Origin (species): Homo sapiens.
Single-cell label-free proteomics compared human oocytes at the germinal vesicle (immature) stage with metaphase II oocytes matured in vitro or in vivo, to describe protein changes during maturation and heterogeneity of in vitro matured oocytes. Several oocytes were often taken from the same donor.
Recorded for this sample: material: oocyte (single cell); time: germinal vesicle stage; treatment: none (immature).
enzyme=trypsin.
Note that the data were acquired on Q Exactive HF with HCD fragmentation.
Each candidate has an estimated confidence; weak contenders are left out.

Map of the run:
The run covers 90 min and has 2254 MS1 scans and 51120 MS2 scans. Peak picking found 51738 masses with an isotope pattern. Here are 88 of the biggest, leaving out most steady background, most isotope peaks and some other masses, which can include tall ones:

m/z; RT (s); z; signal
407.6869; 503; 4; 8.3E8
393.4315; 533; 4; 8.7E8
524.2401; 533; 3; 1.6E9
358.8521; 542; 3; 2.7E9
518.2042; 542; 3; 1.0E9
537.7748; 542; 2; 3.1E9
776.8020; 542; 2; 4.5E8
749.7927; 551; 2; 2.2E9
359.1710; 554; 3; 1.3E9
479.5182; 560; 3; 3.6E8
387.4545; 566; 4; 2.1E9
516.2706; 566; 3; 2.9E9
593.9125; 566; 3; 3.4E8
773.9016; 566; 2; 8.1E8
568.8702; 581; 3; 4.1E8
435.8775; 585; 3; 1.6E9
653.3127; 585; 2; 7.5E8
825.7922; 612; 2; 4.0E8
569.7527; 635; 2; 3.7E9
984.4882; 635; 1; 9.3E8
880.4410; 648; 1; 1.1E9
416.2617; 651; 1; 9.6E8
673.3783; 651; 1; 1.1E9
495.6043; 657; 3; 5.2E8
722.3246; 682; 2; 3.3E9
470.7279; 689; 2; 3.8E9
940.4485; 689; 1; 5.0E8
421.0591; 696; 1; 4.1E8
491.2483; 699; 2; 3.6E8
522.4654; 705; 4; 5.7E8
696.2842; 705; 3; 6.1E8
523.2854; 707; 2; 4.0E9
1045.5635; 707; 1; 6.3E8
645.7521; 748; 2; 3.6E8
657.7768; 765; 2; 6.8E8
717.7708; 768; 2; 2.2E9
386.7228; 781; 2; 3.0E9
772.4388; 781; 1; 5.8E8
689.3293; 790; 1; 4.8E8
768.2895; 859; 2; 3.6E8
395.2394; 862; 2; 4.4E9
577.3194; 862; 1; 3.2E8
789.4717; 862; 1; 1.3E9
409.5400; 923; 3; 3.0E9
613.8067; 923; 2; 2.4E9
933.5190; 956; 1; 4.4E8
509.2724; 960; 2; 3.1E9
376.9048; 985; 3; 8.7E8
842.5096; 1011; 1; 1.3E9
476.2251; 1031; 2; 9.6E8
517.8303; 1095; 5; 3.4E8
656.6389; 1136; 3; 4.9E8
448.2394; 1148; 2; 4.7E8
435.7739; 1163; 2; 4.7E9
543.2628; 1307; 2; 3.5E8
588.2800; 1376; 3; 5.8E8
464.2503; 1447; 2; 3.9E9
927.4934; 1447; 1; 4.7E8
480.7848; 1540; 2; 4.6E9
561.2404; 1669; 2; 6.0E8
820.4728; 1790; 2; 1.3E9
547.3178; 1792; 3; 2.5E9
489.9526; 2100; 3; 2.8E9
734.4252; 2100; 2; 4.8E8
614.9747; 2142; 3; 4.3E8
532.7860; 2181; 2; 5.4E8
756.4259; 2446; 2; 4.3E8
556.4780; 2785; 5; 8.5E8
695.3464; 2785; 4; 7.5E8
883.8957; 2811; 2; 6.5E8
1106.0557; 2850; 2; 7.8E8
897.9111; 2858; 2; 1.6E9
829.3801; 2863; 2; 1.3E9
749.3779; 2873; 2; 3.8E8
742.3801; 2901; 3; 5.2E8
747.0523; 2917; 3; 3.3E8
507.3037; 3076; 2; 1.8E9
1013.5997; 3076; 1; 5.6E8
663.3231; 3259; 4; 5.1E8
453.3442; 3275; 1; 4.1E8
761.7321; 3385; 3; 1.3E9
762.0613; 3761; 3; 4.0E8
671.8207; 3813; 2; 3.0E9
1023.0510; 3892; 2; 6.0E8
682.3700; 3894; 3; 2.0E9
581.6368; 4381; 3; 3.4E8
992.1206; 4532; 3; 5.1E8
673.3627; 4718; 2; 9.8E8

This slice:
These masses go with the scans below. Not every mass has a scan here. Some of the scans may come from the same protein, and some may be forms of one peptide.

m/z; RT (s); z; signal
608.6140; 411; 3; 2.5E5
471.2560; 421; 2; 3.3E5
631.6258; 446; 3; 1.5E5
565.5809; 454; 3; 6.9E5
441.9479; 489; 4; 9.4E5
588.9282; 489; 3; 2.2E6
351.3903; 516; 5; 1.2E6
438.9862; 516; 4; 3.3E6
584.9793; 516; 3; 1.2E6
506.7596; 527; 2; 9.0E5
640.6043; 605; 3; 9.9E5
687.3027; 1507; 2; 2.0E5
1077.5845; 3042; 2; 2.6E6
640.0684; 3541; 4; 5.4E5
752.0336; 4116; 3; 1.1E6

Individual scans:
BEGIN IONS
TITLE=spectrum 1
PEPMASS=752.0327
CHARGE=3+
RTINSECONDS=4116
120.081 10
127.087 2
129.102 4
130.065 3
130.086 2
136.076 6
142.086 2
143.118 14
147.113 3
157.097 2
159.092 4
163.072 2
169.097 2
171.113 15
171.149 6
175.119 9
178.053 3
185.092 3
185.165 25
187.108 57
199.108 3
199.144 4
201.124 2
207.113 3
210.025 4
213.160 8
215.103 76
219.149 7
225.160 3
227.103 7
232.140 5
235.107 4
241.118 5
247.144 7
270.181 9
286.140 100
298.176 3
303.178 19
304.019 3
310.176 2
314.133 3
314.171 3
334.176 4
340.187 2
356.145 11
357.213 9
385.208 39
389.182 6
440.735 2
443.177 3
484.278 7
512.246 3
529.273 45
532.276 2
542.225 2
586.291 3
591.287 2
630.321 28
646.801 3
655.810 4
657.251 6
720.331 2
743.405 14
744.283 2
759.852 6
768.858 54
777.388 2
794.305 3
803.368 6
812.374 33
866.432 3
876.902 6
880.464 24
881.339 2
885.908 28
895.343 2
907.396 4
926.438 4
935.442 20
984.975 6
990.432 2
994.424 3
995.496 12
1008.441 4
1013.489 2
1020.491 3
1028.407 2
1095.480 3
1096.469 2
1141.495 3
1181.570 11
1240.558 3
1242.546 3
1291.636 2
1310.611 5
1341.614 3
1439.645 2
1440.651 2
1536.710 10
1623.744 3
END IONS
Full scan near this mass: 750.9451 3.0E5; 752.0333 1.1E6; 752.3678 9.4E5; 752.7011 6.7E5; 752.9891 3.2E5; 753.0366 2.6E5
Assigned peaks: 175.119 (y1 +R), 303.178 (y2 +Q), 529.273 (y4 +PE), 630.321 (y5 +T), 743.405 (y6 +L), 880.464 (y7 +H), 440.735 (y7++), 995.496 (y8 +D), 1181.570 (y9 +W), 591.287 (y9++), 1310.611 (y10 +E), 655.810 (y10++), 1439.645 (y11 +E), 720.331 (y11++), 1536.710 (y12 +P), 768.858 (y12++), 1623.744 (y13 +S), 812.374 (y13++), 885.908 (y14++ +F), 935.442 (y15++ +V), 984.975 (y16++ +V), 1020.491 (y17++ +A), 215.103 (b2 +DV), 286.140 (b3 +A), 385.208 (b4 +V), 484.278 (b5 +V), 512.246 (y4-NH3), 646.801 (y10-H2O++), 759.852 (y12-H2O++), 803.368 (y13-H2O++), 876.902 (y14-H2O++), 926.438 (y15-H2O++), 187.108 (a2), 357.213 (a4), 143.118 (VA-CO internal), 157.097 (SP-CO internal), 171.113 (VA internal), 171.149 (VV-CO internal), 185.092 (SP internal), 199.108 (TP internal), 199.144 (VV internal), 207.113 (FS-CO internal), 219.149 (VF-CO internal), 227.103 (PE internal), 235.107 (FS internal), 247.144 (VF internal), 270.181 (VAV internal), 314.133 (SPE internal), 334.176 (VFS internal), 356.145 (PEE internal), 443.177 (SPEE internal), 542.225 (PEEW internal), 657.251 (PEEWD internal), 794.305 (PEEWDH internal), 120.081 (immonium F), 159.092 (immonium W), 1440.651 (y11 13C)
Rank 1: DVAVVFSPEEWDHLTPEQR - near certain

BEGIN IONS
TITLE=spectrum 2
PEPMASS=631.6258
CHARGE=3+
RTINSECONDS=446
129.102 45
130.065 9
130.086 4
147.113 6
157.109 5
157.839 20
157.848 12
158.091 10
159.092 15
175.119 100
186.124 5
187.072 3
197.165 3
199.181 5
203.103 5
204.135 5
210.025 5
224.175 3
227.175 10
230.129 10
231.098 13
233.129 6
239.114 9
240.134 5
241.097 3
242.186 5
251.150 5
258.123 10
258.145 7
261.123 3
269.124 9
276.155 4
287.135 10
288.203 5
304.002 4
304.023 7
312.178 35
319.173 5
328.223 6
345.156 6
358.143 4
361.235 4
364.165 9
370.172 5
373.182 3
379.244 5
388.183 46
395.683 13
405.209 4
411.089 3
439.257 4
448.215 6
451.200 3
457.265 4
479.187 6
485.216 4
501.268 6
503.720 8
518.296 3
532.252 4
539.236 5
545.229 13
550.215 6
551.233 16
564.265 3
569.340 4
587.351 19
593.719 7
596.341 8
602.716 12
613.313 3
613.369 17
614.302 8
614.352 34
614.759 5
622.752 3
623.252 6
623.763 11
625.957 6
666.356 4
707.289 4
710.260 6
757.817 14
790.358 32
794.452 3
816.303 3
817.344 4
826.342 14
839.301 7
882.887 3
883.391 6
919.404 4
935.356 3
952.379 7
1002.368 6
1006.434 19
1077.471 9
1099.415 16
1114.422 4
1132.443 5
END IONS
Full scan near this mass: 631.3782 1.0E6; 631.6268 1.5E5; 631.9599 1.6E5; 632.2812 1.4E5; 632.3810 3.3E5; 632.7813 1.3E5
Assigned peaks: 147.113 (y1 +K), 204.135 (y2 +G), 364.165 (y3 +C[+57.0215]), 710.260 (y6 +C[+57.0215]GE), 839.301 (y7 +E), 1002.368 (y8 +Y), 1099.415 (y9 +P), 550.215 (y9++), 707.289 (y12++ +GEK), 757.817 (y13++ +T), 826.342 (y14++ +H), 551.233 (y14+++), 882.887 (y15++ +I), 242.186 (b2 +KI), 379.244 (b3 +H), 666.356 (b6 +TGE), 794.452 (b7 +K), 129.102 (y1-H2O), 130.086 (y1-NH3), 186.124 (y2-H2O), 817.344 (y14-H2O++), 224.175 (b2-H2O), 361.235 (b3-H2O), 625.957 (precursor-NH3+++), 883.391 (y15++ 13C)
Rank 1: KIHTGEKPYEC[+57.0215]GEC[+57.0215]GK - very likely

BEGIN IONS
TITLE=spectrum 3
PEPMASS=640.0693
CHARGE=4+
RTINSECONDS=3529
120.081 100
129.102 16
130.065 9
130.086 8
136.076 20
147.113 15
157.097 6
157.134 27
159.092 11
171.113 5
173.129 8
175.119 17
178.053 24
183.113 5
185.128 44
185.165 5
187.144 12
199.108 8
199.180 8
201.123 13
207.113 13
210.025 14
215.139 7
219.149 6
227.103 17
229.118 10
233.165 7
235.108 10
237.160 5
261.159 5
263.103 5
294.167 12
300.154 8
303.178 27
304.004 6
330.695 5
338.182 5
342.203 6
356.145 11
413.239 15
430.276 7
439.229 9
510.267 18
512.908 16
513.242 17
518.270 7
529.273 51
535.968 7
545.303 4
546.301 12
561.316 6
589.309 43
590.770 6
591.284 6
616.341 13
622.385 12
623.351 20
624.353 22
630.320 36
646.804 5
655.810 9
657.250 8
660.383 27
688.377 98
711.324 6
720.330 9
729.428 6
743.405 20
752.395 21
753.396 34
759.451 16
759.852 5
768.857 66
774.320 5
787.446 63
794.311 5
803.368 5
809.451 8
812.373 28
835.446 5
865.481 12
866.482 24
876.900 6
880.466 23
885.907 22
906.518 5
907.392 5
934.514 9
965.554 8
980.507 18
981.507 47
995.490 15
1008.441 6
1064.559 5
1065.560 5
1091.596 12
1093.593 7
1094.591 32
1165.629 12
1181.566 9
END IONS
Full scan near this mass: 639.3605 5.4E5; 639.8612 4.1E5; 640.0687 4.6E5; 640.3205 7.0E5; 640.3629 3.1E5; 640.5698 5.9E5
Compared with scan 1, the neutral mass is about 303.17 Da heavier. Recurring here: that scan's y8, y9, y9++, y10++, y11++, y12++, y13++ and y14++. Moved by the same mass: scan 1's b2 to 518.270 (b4 here), b3 to 589.309 (b5 here), b4 to 688.377 (b6 here), b5 to 787.446 (b7 here).
Assigned peaks: 175.119 (y1 +R), 303.178 (y2 +Q), 529.273 (y4 +PE), 630.320 (y5 +T), 743.405 (y6 +L), 880.466 (y7 +H), 995.490 (y8 +D), 1181.566 (y9 +W), 591.284 (y9++), 655.810 (y10++ +E), 720.330 (y11++ +E), 768.857 (y12++ +P), 512.908 (y12+++), 812.373 (y13++ +S), 885.907 (y14++ +F), 518.270 (b4), 589.309 (b5 +A), 688.377 (b6 +V), 787.446 (b7 +V), 934.514 (b8 +F), 646.804 (y10-H2O++), 711.324 (y11-H2O++), 759.852 (y12-H2O++), 803.368 (y13-H2O++), 876.900 (y14-H2O++), 561.316 (a5), 660.383 (a6), 759.451 (a7), 906.518 (a8), 171.113 (VA internal), 187.144 (LT-CO internal), 199.108 (TP internal), 207.113 (FS-CO internal), 215.139 (LT internal), 227.103 (PE internal), 235.108 (FS internal), 356.145 (PEE internal), 657.250 (PEEWD internal), 794.311 (PEEWDH internal), 120.081 (immonium F), 159.092 (immonium W), 513.242 (y12+++ 13C)
Rank 1: FRDVAVVFSPEEWDHLTPEQR - near certain
Further peaks fit a co-eluting peptide: LALDIEIATYR, charge 2, m/z 639.36; its peaks: 185.128 (b2), 338.182 (y2), 413.239 (b4), 439.229 (y3), 510.267 (y4), 623.351 (y5), 752.395 (y6), 865.481 (y7), 980.507 (y8), 1093.593 (y9)

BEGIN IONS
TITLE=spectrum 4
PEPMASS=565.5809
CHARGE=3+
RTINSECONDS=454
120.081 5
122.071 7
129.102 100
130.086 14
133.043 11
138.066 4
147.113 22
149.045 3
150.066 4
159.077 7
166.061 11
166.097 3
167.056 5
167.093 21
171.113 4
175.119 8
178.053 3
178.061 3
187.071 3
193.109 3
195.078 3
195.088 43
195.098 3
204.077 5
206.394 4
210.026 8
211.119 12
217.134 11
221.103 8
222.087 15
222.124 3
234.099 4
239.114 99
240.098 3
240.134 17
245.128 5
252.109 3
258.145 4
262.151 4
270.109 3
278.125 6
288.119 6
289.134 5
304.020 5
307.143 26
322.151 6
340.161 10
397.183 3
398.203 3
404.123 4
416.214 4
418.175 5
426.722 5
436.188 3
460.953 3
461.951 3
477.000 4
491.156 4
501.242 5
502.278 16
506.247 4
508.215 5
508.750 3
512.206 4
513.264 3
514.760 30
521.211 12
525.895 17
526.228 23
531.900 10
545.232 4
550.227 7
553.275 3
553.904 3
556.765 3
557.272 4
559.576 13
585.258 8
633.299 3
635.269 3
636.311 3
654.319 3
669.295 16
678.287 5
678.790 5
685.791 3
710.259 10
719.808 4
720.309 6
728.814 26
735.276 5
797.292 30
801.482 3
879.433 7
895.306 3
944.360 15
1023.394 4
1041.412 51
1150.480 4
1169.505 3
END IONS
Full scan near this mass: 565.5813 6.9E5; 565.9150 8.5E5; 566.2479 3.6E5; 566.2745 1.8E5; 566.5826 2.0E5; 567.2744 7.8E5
Assigned peaks: 147.113 (y1 +K), 307.143 (y2 +C[+57.0215]), 436.188 (y3 +E), 550.227 (y4 +N), 710.259 (y5 +C[+57.0215]), 797.292 (y6 +S), 944.360 (y7 +F), 1041.412 (y8 +P), 521.211 (y8++), 1169.505 (y9 +K), 585.258 (y9++), 678.287 (y11++ +GE), 728.814 (y12++ +T), 531.900 (y13+++ +H), 239.114 (b2 +TH), 340.161 (b3 +T), 397.183 (b4 +G), 526.228 (b5 +E), 654.319 (b6 +K), 129.102 (y1-H2O), 130.086 (y1-NH3), 289.134 (y2-H2O), 418.175 (y3-H2O), 1023.394 (y8-H2O), 512.206 (y8-H2O++), 719.808 (y12-H2O++), 221.103 (b2-H2O), 322.151 (b3-H2O), 508.215 (b5-H2O), 636.311 (b6-H2O), 685.791 (b12-H2O++), 211.119 (a2), 559.576 (precursor-H2O+++), 159.077 (TG internal), 187.071 (GE internal), 217.134 (PF-CO internal), 240.134 (EK-H2O internal), 245.128 (PF internal), 258.145 (EK internal), 270.109 (TGE-H2O internal), 288.119 (TGE internal), 404.123 (C[+57.0215]NE internal), 416.214 (TGEK internal), 491.156 (SC[+57.0215]NE internal), 735.276 (PFSC[+57.0215]NE internal), 120.081 (immonium F), 133.043 (immonium C(cam)), 678.790 (y11++ 13C), 720.309 (y12-H2O++ 13C)
Rank 1: THTGEKPFSC[+57.0215]NEC[+57.0215]K - near certain

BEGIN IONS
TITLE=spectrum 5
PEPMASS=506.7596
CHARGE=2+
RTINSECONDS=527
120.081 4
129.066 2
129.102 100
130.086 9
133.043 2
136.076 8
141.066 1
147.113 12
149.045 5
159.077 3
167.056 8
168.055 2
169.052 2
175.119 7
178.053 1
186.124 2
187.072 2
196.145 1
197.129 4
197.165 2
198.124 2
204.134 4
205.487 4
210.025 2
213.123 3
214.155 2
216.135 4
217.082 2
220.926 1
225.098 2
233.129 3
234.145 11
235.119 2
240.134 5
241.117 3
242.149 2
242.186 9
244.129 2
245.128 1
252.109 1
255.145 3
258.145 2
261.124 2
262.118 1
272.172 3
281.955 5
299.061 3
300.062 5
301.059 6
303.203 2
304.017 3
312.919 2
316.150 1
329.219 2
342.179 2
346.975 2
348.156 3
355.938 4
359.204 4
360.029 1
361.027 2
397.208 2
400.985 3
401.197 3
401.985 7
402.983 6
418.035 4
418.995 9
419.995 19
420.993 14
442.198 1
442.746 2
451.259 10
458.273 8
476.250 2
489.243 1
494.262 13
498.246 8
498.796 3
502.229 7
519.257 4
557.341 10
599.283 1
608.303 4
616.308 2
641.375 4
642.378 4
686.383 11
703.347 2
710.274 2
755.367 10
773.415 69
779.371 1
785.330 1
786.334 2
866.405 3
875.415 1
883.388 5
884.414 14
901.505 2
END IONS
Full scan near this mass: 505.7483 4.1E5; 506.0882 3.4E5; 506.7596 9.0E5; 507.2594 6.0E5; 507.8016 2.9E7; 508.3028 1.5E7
Assigned peaks: 147.113 (y1 +K), 234.145 (y2 +S), 397.208 (y3 +Y), 494.262 (y4 +P), 608.303 (y5 +N), 755.367 (y6 +F), 884.414 (y7 +E), 258.145 (b2 +KE), 519.257 (b4 +FN), 616.308 (b5 +P), 779.371 (b6 +Y), 866.405 (b7 +S), 129.102 (y1-H2O), 130.086 (y1-NH3), 216.135 (y2-H2O), 476.250 (y4-H2O), 240.134 (b2-H2O), 241.117 (b2-NH3), 502.229 (b4-NH3), 599.283 (b5-NH3), 498.246 (precursor-NH3++), 348.156 (PYS internal), 120.081 (immonium F), 136.076 (immonium Y)
Rank 1: KEFNPYSK - near certain

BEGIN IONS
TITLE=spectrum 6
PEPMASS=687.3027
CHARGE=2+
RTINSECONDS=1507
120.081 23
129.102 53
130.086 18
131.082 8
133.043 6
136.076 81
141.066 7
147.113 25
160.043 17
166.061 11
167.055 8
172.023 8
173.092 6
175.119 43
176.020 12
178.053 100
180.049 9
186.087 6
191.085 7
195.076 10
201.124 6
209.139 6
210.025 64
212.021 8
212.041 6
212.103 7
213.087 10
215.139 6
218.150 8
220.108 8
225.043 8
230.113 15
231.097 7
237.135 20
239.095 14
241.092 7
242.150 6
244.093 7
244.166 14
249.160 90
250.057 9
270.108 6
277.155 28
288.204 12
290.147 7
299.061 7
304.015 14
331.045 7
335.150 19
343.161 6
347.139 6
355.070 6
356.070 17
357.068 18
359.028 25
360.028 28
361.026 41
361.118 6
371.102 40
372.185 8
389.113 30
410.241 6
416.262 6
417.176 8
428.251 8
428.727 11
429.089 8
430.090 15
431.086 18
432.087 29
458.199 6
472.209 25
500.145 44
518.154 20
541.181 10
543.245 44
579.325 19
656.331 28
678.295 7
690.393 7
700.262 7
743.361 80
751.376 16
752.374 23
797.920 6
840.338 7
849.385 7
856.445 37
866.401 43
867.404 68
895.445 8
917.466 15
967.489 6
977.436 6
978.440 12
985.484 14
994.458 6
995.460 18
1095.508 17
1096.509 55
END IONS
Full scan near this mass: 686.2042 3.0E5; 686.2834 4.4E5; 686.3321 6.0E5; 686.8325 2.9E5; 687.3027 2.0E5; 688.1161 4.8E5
Assigned peaks: 175.119 (y1 +R), 335.150 (y2 +C[+57.0215]), 472.209 (y3 +H), 543.245 (y4 +A), 656.331 (y5 +L), 743.361 (y6 +S), 372.185 (y6++), 856.445 (y7 +L), 428.727 (y7++), 985.484 (y8 +E), 389.113 (b4), 518.154 (b5 +E), 371.102 (b4-H2O), 500.145 (b5-H2O), 700.262 (b7-H2O), 361.118 (a4), 678.295 (precursor-H2O++), 133.043 (immonium C(cam))
Rank 1: C[+39.9949]SGTELSLAHC[+57.0215]R - likely

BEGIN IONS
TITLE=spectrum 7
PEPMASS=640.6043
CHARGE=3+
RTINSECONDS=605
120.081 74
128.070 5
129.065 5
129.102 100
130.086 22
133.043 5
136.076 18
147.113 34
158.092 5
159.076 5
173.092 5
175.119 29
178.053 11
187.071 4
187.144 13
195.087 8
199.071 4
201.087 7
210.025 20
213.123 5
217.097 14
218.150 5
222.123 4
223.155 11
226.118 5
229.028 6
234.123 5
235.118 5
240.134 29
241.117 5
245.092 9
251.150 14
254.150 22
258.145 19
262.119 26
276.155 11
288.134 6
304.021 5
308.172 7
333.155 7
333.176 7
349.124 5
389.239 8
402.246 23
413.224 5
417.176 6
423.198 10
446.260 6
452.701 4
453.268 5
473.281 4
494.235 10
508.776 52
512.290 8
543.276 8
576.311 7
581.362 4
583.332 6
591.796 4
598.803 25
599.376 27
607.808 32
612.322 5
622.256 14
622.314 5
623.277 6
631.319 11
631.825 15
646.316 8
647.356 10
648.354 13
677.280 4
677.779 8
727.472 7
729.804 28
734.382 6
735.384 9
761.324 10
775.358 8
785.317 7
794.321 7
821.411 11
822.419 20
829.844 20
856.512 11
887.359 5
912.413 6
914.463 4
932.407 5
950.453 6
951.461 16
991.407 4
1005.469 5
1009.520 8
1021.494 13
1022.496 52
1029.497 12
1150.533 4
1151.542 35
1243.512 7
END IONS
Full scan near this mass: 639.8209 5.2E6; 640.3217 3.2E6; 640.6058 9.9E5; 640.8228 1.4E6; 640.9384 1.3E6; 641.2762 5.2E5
Assigned peaks: 175.119 (y1 +R), 402.246 (y4 +AGV), 646.316 (y6 +ED), 775.358 (y7 +E), 912.413 (y8 +H), 1243.512 (y11 +GC[+57.0215]N), 622.256 (y11++), 729.804 (y13++ +SQ), 794.321 (y14++ +E), 829.844 (y15++ +A), 262.119 (b2 +FN), 333.155 (b3 +A), 158.092 (y1-NH3), 677.779 (y12-NH3++), 785.317 (y14-H2O++), 245.092 (b2-NH3), 234.123 (a2), 120.081 (immonium F), 133.043 (immonium C(cam))
Rank 1: FNAESQGC[+57.0215]NHEEDAGVR - near certain

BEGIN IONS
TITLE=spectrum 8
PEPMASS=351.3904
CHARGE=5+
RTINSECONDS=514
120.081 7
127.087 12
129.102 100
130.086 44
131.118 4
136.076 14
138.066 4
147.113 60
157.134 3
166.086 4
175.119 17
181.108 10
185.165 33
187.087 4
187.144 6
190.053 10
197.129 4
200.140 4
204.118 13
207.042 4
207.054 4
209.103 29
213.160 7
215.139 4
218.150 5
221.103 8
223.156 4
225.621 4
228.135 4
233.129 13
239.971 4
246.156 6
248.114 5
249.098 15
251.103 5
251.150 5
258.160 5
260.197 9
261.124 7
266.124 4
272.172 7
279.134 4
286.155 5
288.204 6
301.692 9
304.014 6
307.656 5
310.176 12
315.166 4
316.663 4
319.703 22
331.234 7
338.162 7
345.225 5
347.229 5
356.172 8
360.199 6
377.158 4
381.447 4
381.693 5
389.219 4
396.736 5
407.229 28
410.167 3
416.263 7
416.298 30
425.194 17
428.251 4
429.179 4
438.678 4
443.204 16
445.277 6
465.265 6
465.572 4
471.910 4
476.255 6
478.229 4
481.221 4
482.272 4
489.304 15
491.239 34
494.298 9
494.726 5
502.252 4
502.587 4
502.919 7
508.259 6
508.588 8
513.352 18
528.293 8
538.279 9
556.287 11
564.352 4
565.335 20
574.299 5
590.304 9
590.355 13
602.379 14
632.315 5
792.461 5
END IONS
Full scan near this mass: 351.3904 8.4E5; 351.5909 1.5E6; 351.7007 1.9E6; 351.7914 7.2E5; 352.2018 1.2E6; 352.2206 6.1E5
Assigned peaks: 147.113 (y1 +K), 310.176 (y2 +Y), 407.229 (y3 +P), 204.118 (y3++), 792.461 (y7), 396.736 (y7++), 465.265 (y8++ +H), 574.299 (y10++ +SM), 213.160 (b2 +VI), 129.102 (y1-H2O), 130.086 (y1-NH3), 389.219 (y3-H2O), 185.165 (a2), 136.076 (immonium Y)
Rank 1: VIQHQSMHSGLKPYK - near certain

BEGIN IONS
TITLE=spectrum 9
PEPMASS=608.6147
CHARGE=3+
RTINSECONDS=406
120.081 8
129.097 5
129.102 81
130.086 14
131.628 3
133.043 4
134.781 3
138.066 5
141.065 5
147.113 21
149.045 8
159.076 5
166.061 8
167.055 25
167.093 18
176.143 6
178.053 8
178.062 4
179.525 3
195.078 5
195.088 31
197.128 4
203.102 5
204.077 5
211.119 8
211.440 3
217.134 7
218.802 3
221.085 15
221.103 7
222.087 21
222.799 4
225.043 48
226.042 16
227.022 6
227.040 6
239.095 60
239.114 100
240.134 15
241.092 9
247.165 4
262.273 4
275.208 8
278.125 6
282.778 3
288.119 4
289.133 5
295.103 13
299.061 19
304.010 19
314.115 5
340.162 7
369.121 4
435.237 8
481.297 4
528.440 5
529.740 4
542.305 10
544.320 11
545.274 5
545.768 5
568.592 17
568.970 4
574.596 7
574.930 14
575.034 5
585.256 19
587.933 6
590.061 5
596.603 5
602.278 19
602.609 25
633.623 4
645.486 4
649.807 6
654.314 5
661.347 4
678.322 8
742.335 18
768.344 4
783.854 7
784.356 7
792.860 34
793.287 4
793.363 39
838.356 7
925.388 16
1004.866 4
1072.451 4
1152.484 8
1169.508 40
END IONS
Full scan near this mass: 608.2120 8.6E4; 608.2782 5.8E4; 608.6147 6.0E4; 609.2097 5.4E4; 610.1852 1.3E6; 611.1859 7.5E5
Assigned peaks: 147.113 (y1 +K), 275.208 (y2 +K), 435.237 (y3 +C[+57.0215]), 678.322 (y5 +NE), 838.356 (y6 +C[+57.0215]), 925.388 (y7 +S), 1072.451 (y8 +F), 1169.508 (y9 +P), 585.256 (y9++), 742.335 (y12++ +GEK), 792.860 (y13++ +T), 574.596 (y14+++ +H), 239.114 (b2 +TH), 340.162 (b3 +T), 654.314 (b6 +GEK), 129.102 (y1-H2O), 130.086 (y1-NH3), 1152.484 (y9-NH3), 783.854 (y13-H2O++), 221.103 (b2-H2O), 211.119 (a2), 602.278 (precursor-H2O+++), 602.609 (precursor-NH3+++), 288.119 (TGE internal), 120.081 (immonium F), 133.043 (immonium C(cam)), 574.930 (y14+++ 13C), 784.356 (y13-H2O++ 13C), 793.363 (y13++ 13C)
Rank 1: THTGEKPFSC[+57.0215]NEC[+57.0215]KK selected as M+1 - near certain

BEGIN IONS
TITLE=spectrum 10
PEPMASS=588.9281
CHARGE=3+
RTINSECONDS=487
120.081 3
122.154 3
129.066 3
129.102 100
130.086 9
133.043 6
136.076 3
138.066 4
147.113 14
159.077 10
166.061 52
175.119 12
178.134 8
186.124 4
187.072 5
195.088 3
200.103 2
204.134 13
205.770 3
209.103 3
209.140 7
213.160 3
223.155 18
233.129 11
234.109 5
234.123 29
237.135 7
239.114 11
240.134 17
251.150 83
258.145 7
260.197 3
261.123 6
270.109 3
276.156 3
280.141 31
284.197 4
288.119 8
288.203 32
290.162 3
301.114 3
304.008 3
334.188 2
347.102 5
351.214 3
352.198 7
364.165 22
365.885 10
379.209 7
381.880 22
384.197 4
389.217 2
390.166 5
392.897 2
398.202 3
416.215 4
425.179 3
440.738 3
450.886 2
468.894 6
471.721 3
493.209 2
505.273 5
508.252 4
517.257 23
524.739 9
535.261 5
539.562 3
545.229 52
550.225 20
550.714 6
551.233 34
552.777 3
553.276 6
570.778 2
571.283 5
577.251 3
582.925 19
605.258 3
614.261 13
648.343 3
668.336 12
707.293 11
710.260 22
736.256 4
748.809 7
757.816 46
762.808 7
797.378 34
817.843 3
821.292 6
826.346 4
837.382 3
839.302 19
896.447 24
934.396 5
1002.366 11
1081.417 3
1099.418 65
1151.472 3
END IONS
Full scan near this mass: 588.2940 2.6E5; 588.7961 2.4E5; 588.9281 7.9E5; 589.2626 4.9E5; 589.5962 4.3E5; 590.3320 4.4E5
Relative to scan 2, this peptide measures about 128.09 Da lighter. The peaks in common include scan 2's y6, y7, y8, y9, y12++, y13++, y14++ and y14+++. Shifted by that mass: that scan's b3 to 251.150 (b2 here).
Assigned peaks: 147.113 (y1 +K), 204.134 (y2 +G), 364.165 (y3 +C[+57.0215]), 493.209 (y4 +E), 550.225 (y5 +G), 710.260 (y6 +C[+57.0215]), 839.302 (y7 +E), 1002.366 (y8 +Y), 1099.418 (y9 +P), 614.261 (y10++ +K), 707.293 (y12++ +GE), 757.816 (y13++ +T), 826.346 (y14++ +H), 551.233 (y14+++), 251.150 (b2 +IH), 352.198 (b3 +T), 129.102 (y1-H2O), 130.086 (y1-NH3), 186.124 (y2-H2O), 821.292 (y7-H2O), 1081.417 (y9-H2O), 605.258 (y10-H2O++), 748.809 (y13-H2O++), 334.188 (b3-H2O), 648.343 (b6-H2O), 223.155 (a2), 582.925 (precursor-H2O+++), 270.109 (TGE-H2O internal), 288.119 (TGE internal), 347.102 (EC[+57.0215]G internal), 389.217 (KPY internal), 390.166 (PYE internal), 416.215 (TGEK internal), 425.179 (HTGE internal), 736.256 (PYEC[+57.0215]GE internal), 133.043 (immonium C(cam)), 136.076 (immonium Y)
Rank 1: IHTGEKPYEC[+57.0215]GEC[+57.0215]GK - near certain

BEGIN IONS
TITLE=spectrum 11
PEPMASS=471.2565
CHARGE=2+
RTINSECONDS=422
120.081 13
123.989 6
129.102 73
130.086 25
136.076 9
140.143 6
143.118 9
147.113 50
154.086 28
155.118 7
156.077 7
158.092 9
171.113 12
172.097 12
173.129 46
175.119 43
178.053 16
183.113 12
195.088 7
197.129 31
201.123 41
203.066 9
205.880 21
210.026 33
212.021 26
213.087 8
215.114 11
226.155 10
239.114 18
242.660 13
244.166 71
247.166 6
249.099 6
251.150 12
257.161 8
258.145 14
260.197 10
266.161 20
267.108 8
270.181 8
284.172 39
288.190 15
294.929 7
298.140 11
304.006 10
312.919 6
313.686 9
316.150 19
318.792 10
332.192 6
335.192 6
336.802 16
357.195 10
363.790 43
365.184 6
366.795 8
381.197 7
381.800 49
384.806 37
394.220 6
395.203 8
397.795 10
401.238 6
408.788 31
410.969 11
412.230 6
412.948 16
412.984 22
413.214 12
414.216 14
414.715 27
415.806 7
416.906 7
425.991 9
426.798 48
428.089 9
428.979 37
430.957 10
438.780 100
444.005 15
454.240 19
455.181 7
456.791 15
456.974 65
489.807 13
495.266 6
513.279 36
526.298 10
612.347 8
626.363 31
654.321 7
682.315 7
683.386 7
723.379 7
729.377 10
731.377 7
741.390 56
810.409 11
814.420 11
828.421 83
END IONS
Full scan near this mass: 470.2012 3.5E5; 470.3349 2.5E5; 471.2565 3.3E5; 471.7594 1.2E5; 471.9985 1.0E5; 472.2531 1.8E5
Assigned peaks: 147.113 (y1 +K), 284.172 (y2 +H), 412.230 (y3 +Q), 513.279 (y4 +T), 626.363 (y5 +L), 313.686 (y5++), 741.390 (y6 +D), 828.421 (y7 +S), 414.715 (y7++), 201.123 (b2 +LS), 316.150 (b3 +D), 129.102 (y1-H2O), 130.086 (y1-NH3), 266.161 (y2-H2O), 394.220 (y3-H2O), 395.203 (y3-NH3), 495.266 (y4-H2O), 723.379 (y6-H2O), 810.409 (y7-H2O), 183.113 (b2-H2O), 298.140 (b3-H2O), 173.129 (a2)
Rank 1: LSDLTQHK - near certain

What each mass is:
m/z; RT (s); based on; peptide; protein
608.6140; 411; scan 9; THTGEKPFSC[+57.0215]NEC[+57.0215]KK selected as M+1; ZNF840P
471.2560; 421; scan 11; LSDLTQHK; ZNF840P
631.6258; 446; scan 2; KIHTGEKPYEC[+57.0215]GEC[+57.0215]GK; ZNF840P
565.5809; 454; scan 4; THTGEKPFSC[+57.0215]NEC[+57.0215]K; ZNF840P
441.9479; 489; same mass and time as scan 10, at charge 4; IHTGEKPYEC[+57.0215]GEC[+57.0215]GK; ZNF840P (or a close relative)
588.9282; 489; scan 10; IHTGEKPYEC[+57.0215]GEC[+57.0215]GK; ZNF840P (or a close relative)
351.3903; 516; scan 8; VIQHQSMHSGLKPYK; ZNF840P
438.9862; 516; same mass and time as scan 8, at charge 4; VIQHQSMHSGLKPYK; ZNF840P
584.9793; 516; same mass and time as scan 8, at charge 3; VIQHQSMHSGLKPYK; ZNF840P
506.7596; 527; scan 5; KEFNPYSK; ZNF840P
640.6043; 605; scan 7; FNAESQGC[+57.0215]NHEEDAGVR; LOXL2
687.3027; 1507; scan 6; C[+39.9949]SGTELSLAHC[+57.0215]R (uncertain); LOXL2, if the peptide is right
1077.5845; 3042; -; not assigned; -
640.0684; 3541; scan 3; FRDVAVVFSPEEWDHLTPEQR; ZNF840P
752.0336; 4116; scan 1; DVAVVFSPEEWDHLTPEQR; ZNF840P

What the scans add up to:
- Scans 1, 2, 3, 4, 5, 8, 9, 10 and 11: 9 peptides of Zinc finger protein 840 (ZNF840P, A6NDX5). These scans cover residues 44-64, 222-236, 312-319, 354-368, 401-408 and 465-480 of its 716 residues. 1 of the peptides could also come from a close relative.